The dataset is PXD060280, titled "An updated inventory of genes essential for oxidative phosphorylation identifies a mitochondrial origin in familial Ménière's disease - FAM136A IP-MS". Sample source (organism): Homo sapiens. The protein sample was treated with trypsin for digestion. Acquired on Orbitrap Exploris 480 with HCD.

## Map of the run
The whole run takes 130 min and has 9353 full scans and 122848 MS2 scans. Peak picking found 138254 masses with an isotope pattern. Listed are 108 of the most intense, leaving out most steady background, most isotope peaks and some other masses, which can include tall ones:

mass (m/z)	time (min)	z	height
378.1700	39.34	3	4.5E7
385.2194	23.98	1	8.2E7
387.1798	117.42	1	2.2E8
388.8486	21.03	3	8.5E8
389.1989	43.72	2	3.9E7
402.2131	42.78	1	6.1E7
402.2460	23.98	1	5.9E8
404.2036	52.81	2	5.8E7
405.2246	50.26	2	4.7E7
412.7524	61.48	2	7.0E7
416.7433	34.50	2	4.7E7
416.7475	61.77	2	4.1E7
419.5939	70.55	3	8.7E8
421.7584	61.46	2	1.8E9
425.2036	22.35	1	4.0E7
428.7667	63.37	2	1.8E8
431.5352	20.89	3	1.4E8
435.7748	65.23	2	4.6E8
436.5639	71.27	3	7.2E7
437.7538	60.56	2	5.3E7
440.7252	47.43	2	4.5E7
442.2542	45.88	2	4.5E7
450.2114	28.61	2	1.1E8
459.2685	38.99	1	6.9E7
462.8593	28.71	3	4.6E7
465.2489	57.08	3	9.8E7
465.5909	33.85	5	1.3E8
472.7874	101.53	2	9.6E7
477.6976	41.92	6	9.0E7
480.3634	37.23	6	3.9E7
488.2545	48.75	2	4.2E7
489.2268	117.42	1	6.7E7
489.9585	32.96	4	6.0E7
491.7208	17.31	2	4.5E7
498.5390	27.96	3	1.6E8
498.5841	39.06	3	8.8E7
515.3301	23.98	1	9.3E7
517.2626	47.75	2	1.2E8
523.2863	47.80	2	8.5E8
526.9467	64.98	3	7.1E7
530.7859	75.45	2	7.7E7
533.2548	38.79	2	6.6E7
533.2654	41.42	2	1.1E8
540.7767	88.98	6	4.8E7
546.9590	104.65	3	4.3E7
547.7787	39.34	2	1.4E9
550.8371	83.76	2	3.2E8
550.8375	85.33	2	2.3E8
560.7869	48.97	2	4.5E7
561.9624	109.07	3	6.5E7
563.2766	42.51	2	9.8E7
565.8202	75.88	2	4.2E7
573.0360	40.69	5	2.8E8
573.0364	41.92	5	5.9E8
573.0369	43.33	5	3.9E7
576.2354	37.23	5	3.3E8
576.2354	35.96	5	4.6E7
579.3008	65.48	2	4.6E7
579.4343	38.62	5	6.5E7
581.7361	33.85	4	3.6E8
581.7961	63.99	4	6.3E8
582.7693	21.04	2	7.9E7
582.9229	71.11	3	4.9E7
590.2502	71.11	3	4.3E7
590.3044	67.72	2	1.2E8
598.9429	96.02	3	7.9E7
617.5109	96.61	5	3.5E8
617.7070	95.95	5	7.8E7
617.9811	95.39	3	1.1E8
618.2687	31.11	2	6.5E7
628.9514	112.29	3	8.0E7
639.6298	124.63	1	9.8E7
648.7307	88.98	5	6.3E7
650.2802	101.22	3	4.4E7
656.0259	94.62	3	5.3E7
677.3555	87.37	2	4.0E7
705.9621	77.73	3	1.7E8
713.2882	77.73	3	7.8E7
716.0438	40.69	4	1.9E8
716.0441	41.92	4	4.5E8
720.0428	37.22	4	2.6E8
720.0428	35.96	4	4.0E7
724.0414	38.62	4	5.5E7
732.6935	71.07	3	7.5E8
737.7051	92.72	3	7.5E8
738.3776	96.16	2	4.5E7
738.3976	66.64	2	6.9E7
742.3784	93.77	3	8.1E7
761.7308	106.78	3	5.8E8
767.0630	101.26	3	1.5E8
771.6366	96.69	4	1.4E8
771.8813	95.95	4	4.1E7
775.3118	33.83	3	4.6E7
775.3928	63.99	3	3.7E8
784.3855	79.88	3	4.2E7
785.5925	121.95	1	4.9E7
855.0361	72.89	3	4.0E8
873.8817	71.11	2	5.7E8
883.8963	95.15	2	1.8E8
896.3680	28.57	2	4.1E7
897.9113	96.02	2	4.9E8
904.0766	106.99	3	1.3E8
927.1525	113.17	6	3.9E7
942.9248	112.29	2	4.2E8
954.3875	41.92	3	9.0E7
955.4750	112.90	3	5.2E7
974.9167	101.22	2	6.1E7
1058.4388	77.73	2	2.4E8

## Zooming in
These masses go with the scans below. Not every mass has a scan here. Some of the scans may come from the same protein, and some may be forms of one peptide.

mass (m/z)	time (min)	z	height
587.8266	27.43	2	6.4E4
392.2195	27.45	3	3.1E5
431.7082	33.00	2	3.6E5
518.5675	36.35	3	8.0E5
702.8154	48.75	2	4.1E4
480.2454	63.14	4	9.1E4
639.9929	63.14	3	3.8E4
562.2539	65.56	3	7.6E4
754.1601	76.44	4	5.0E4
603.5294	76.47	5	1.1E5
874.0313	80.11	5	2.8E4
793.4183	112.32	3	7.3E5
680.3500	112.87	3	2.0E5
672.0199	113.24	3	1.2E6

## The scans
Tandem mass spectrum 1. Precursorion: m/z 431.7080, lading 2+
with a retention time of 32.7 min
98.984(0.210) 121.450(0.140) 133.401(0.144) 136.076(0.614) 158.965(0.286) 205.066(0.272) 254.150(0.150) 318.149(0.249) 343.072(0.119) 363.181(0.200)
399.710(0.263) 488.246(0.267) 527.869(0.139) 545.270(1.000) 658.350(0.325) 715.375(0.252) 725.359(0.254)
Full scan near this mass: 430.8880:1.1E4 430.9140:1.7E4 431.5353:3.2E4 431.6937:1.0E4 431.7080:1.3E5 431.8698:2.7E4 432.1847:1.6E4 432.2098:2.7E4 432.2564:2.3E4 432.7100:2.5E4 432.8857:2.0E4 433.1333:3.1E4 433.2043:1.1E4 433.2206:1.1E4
Fragment annotation: 488.246 = y4, 545.270 = y5 +G, 658.350 = y6 +L, 715.375 = y7 +G, 205.066 = b2 +M(+15.99)G, 318.149 = b3 +L, 254.150 = b3-CH4SO, 399.710 = prec-CH4SO²⁺
Matches:
1. M(+15.99)GLGPESR, probability 99%
Source protein: Large ribosomal subunit protein bL17m (MRPL17, Q9NRX2)

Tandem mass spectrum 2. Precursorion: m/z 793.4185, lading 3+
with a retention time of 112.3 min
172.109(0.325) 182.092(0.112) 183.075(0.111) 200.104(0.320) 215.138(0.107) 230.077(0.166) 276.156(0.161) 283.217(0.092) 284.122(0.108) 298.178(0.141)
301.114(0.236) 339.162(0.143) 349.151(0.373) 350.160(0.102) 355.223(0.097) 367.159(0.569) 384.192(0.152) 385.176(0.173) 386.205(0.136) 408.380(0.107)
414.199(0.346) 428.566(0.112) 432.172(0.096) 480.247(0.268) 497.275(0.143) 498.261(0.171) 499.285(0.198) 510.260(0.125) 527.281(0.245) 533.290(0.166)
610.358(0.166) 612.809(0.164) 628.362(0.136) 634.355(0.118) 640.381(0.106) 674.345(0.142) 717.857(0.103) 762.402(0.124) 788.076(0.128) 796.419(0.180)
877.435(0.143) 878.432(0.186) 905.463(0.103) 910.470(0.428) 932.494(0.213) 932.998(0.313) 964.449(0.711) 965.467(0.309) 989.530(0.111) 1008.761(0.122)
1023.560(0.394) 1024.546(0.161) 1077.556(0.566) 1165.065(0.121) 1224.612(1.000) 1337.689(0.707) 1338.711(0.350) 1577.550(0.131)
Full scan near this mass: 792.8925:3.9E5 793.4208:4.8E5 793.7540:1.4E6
Fragment annotation: 276.156 = y2 +KE, 533.290 = y4 +KE, 762.402 = y6 +QT, 877.435 = y7 +D, 964.449 = y8 +S, 1077.556 = y9 +L, 1224.612 = y10 +F, 612.809 = y10²⁺, 1337.689 = y11 +I, 932.494 = y16²⁺, 200.104 = b2 +QA, 628.362 = b6, 182.092 = b2-H2O, 183.075 = b2-NH3, 284.122 = b3-NH3, 384.192 = b4-H2O, 385.176 = b4-NH3, 497.275 = b5-H2O, 498.261 = b5-NH3, 610.358 = b6-H2O, 796.419 = b8-H2O, 910.470 = b9-H2O, 1023.560 = b10-H2O, 1024.546 = b10-NH3, 172.109 = a2, 215.138 = int(TI), 230.077 = int(DN), 301.114 = int(ADN), 414.199 = int(IADN), 432.172 = int(SDQT), 932.998 = y16²⁺ 13C
Matches:
1. QATTIIADNIIFLSDQTKEKE, probability 99%
Source protein: Single-stranded DNA-binding protein, mitochondrial (SSBP1, Q04837)

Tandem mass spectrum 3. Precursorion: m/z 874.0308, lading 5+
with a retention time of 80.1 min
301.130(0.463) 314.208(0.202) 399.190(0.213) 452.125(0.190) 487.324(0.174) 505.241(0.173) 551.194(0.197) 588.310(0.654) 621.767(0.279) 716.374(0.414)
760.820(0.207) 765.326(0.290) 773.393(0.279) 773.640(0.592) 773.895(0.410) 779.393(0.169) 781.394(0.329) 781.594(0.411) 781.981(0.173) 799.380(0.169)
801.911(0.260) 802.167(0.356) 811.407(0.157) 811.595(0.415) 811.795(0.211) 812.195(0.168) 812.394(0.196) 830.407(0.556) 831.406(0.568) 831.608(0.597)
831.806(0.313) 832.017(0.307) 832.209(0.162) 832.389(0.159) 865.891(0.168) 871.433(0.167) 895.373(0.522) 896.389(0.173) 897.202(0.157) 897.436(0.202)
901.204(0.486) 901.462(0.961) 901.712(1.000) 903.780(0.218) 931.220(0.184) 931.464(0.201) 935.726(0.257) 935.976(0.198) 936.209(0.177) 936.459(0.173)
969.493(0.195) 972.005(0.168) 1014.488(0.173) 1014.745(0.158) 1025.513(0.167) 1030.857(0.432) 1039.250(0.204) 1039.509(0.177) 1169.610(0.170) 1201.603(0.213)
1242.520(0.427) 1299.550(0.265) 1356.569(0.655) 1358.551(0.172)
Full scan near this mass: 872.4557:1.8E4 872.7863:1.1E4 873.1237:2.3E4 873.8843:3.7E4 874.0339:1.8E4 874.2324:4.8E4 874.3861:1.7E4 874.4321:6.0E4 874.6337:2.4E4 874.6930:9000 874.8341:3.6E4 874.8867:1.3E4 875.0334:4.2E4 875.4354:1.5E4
Fragment annotation: 487.324 = y4, 969.493 = y8, 830.407 = y14²⁺, 936.459 = y16²⁺ +PD, 1014.488 = y17²⁺ +R, 1030.857 = y26³⁺, 314.208 = b3 +TIV, 765.326 = b6 +C(+47.98)YH
Matches:
1. TIVC(+47.98)YHPSVDIPYEHTKPIPRPDPVHNNEETHDQVLK, probability 35%
2. something unlisted, probability 65%
Source protein: Large ribosomal subunit protein mL42 (MRPL42, Q9Y6G3), if the peptide is right

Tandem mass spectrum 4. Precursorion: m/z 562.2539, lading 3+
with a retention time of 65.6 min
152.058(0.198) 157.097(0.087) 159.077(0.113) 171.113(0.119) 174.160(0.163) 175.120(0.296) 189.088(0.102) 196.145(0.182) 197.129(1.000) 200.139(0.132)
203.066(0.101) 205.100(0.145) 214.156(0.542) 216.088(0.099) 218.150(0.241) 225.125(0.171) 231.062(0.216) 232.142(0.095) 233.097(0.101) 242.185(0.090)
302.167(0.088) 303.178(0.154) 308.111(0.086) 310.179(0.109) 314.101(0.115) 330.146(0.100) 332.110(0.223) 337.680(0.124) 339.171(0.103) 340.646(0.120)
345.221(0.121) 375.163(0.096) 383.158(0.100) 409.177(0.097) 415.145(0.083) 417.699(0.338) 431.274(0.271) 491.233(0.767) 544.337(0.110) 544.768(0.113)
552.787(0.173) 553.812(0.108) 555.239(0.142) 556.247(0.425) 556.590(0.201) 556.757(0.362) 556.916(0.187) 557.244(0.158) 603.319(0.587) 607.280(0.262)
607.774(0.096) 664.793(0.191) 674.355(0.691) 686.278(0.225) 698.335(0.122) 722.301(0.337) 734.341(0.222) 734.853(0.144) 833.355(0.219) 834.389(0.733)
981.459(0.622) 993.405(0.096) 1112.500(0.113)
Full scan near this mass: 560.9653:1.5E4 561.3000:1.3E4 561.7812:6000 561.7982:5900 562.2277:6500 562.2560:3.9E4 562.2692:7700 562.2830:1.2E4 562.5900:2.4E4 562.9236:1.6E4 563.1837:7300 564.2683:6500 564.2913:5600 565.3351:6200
Fragment annotation: 175.120 = y1 +R, 232.142 = y2 +G, 303.178 = y3 +A, 431.274 = y4 +K, 603.319 = y6 +GD, 302.167 = y6²⁺, 674.355 = y7 +A, 337.680 = y7²⁺, 834.389 = y8 +C(+57.02), 417.699 = y8²⁺, 981.459 = y9 +F, 491.233 = y9²⁺, 1112.500 = y10 +M, 556.757 = y10²⁺, 607.280 = y11²⁺ +T, 664.793 = y12²⁺ +D, 722.301 = y13²⁺ +D, 409.177 = y8-NH3²⁺, 225.125 = b2-NH3, 339.171 = b3-H2O, 555.239 = b5-H2O, 686.278 = b6-H2O, 833.355 = b7-H2O, 214.156 = a2, 556.247 = prec-H2O³⁺, 200.139 = int(KA), 203.066 = int(DD-CO), 205.100 = int(TM-CO), 231.062 = int(DD), 233.097 = int(TM), 314.101 = int(DDT-H2O), 332.110 = int(DDT)
Matches:
1. QIDDTMFC(+57.02)AGDKAGR, probability 99%
Source protein: Kallikrein-5 (KLK5, Q9Y337)

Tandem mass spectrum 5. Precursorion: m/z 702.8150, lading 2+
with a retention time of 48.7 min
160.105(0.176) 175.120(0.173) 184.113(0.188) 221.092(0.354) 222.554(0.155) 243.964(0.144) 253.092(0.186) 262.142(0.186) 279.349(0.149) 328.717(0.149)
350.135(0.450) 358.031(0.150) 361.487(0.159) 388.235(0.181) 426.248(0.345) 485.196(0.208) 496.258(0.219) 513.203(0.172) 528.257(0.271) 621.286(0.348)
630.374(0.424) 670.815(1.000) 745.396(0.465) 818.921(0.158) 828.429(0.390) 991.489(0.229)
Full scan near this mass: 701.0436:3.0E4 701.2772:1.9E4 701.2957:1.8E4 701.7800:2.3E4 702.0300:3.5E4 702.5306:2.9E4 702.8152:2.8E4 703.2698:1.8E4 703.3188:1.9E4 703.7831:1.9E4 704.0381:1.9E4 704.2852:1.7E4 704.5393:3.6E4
Fragment annotation: 175.120 = y1 +R, 388.235 = y3 +NV, 630.374 = y5 +KN, 745.396 = y6 +D, 528.257 = y8²⁺ +YM(+15.99), 621.286 = y10²⁺ +GE, 221.092 = b2 +YG, 350.135 = b3 +E, 513.203 = b4 +Y, 496.258 = y8-CH4SO²⁺, 670.815 = prec-CH4SO²⁺
Matches:
1. YGEYM(+15.99)DKNNVR, probability 99%
Source protein: Single-stranded DNA-binding protein, mitochondrial (SSBP1, Q04837)

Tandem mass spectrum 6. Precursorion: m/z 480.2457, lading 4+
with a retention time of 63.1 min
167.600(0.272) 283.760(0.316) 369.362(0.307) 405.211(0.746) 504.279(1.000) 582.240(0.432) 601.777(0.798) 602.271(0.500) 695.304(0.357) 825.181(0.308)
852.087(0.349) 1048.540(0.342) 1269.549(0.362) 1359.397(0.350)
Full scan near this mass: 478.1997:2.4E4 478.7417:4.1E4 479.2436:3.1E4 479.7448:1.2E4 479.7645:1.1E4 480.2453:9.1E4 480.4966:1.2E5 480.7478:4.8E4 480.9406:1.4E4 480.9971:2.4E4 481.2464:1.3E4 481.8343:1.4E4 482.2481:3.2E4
Fragment annotation: 405.211 = y3 +TER, 504.279 = y4 +V, 582.240 = b5, 695.304 = b6 +L, 601.777 = b11²⁺
Matches:
1. SMHPELANAHNVIVTER, probability 90%
Source protein: Desmoglein-1 (DSG1, Q02413)

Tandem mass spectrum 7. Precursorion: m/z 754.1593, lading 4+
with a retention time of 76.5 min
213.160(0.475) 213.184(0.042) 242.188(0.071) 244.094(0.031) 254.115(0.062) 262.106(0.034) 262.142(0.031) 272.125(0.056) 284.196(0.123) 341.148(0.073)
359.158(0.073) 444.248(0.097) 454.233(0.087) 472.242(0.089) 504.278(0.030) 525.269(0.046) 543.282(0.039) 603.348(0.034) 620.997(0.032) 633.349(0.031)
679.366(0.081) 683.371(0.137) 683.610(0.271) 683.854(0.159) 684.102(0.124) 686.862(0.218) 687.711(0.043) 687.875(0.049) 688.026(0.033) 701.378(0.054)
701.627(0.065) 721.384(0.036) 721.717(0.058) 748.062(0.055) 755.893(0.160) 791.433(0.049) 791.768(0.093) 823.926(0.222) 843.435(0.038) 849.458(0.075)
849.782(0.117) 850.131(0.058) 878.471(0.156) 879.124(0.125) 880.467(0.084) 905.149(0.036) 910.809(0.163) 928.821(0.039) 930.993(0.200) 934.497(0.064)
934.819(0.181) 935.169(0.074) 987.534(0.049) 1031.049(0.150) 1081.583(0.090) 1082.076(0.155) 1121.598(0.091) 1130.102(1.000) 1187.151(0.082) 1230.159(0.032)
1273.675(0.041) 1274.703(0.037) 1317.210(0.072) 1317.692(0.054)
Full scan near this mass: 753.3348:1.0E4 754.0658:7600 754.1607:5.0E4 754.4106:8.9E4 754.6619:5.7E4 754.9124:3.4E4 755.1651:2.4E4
Fragment annotation: 504.278 = y4, 603.348 = y5 +V, 686.862 = y12²⁺, 823.926 = y14²⁺ +HH, 880.467 = y15²⁺ +I, 930.993 = y16²⁺ +T, 620.997 = y16³⁺, 987.534 = y17²⁺ +L, 1031.049 = y18²⁺ +S, 687.711 = y18³⁺, 1081.583 = y19²⁺ +T, 721.384 = y19³⁺, 1130.102 = y20²⁺ +P, 791.433 = y21³⁺ +L, 1230.159 = y22²⁺ +S, 1273.675 = y23²⁺ +S, 849.458 = y23³⁺, 1317.210 = y24²⁺ +S, 878.471 = y24³⁺, 910.809 = y25³⁺ +P, 934.497 = y26³⁺ +A, 213.160 = b2 +VI, 284.196 = b3 +A, 1121.598 = y20-NH3²⁺, 244.094 = int(SSS-H2O), 254.115 = int(PSS-H2O), 262.106 = int(SSS), 272.125 = int(PSS), 359.158 = int(PSSS), 472.242 = int(PSSSL), 721.717 = y19³⁺ 13C, 791.768 = y21³⁺ 13C, 1082.076 = y19²⁺ 13C
Matches:
1. VIAPSSSLPTSLTIHHPRESSNVVVTER, probability 99%
Source protein: Desmoglein-1 (DSG1, Q02413)

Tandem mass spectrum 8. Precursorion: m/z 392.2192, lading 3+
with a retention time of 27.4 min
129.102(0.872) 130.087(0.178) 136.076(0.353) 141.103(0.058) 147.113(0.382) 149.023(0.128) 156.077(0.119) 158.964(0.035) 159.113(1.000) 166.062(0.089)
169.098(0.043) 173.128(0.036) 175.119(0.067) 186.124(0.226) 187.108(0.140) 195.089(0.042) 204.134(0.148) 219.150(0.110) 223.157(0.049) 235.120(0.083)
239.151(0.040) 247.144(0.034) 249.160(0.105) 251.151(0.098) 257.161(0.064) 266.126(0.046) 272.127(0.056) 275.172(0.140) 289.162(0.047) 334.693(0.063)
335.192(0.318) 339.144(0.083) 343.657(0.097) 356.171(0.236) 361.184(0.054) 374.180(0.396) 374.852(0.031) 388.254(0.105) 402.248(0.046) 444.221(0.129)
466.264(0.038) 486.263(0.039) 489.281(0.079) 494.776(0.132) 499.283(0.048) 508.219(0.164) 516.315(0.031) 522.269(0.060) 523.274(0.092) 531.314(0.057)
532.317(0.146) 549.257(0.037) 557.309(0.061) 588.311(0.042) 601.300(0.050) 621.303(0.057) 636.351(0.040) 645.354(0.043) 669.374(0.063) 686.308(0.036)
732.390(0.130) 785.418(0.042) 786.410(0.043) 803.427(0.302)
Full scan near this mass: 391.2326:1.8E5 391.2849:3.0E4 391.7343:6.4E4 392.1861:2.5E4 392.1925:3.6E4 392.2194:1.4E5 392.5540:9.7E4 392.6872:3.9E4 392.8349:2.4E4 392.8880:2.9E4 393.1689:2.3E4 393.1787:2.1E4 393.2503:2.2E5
Fragment annotation: 147.113 = y1 +K, 204.134 = y2 +G, 275.172 = y3 +A, 388.254 = y4 +L, 516.315 = y5 +Q, 645.354 = y6 +E, 732.390 = y7 +S, 803.427 = y8 +A, 466.264 = y9²⁺ +K, 494.776 = y10²⁺ +G, 187.108 = b2 +SV, 486.263 = b10²⁺, 129.102 = y1-H2O, 130.087 = y1-NH3, 186.124 = y2-H2O, 257.161 = y3-H2O, 499.283 = y5-NH3, 785.418 = y8-H2O, 169.098 = b2-H2O, 159.113 = a2
Matches:
1. SVGKASEQLAGK, probability 99%
Source protein: Arginase-1 (ARG1, P05089)

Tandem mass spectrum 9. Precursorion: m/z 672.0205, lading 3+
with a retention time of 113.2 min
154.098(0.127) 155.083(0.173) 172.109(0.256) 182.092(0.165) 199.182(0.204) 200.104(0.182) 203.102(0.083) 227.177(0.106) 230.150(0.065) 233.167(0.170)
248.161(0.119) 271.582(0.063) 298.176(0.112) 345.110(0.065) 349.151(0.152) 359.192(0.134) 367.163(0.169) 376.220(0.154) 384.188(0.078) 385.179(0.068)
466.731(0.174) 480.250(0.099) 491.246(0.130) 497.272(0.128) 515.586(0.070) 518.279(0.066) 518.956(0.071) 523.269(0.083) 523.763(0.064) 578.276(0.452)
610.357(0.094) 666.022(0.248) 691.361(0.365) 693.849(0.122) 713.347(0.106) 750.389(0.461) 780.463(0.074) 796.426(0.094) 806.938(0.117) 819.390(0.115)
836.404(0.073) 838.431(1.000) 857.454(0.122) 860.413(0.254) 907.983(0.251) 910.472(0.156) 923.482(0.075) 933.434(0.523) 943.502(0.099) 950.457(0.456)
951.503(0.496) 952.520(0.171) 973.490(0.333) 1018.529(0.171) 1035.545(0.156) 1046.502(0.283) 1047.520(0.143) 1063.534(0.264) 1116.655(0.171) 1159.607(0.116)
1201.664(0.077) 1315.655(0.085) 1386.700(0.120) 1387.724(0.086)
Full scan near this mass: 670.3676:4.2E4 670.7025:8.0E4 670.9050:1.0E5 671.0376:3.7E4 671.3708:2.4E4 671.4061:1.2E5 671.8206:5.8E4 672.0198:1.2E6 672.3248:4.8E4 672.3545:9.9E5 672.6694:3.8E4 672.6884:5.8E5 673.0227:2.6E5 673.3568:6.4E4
Fragment annotation: 248.161 = y2 +TK, 376.220 = y3 +Q, 491.246 = y4 +D, 578.276 = y5 +S, 691.361 = y6 +L, 838.431 = y7 +F, 951.503 = y8 +I, 1315.655 = y11 +D(+21.98)NI, 1386.700 = y12 +A, 693.849 = y12²⁺, 750.389 = y13²⁺ +I, 806.938 = y14²⁺ +I, 857.454 = y15²⁺ +T, 907.983 = y16²⁺ +T, 943.502 = y17²⁺ +A, 200.104 = b2 +QA, 836.404 = b8, 950.457 = b9 +N, 1063.534 = b10 +I, 230.150 = y2-H2O, 359.192 = y3-NH3, 182.092 = b2-H2O, 384.188 = b4-H2O, 385.179 = b4-NH3, 497.272 = b5-H2O, 610.357 = b6-H2O, 819.390 = b8-NH3, 933.434 = b9-NH3, 1046.502 = b10-NH3, 1159.607 = b11-NH3, 172.109 = a2, 1035.545 = a10, 666.022 = prec-H2O³⁺, 199.182 = int(II-CO), 203.102 = int(TT), 227.177 = int(II)
Matches:
1. QATTIIADNIIFLSDQTK plus a sodium ion in place of a proton (+21.982 Da), site not determined, probability 90%
Source protein: Single-stranded DNA-binding protein, mitochondrial (SSBP1, Q04837)

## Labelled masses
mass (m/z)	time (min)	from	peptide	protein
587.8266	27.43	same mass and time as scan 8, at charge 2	SVGKASEQLAGK	ARG1
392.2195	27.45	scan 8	SVGKASEQLAGK	ARG1
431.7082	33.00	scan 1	M(+15.99)GLGPESR	MRPL17
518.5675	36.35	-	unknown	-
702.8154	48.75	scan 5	YGEYM(+15.99)DKNNVR	SSBP1
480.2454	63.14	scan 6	SMHPELANAHNVIVTER	DSG1
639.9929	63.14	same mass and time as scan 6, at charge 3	SMHPELANAHNVIVTER	DSG1
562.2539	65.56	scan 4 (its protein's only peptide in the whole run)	QIDDTMFC(+57.02)AGDKAGR	KLK5 (rests on one peptide)
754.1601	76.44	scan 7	VIAPSSSLPTSLTIHHPRESSNVVVTER	DSG1
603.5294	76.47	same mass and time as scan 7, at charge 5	VIAPSSSLPTSLTIHHPRESSNVVVTER	DSG1
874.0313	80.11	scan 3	TIVC(+47.98)YHPSVDIPYEHTKPIPRPDPVHNNEETHDQVLK (only a guess)	MRPL42, if the peptide is right
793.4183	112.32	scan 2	QATTIIADNIIFLSDQTKEKE	SSBP1
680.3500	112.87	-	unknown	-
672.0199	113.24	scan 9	QATTIIADNIIFLSDQTK and a sodium ion in place of a proton (+21.982 Da), position not fixed by the fragments	SSBP1

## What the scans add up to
- Scans 2, 5 and 9: 3 peptides of Single-stranded DNA-binding protein, mitochondrial (SSBP1, Q04837). These scans cover residues 116-126 and 128-148 of its 148 residues.
- Scans 6 and 7: 2 peptides of Desmoglein-1 (DSG1, Q02413). These scans cover residues 898-925 and 938-954 of its 1049 residues.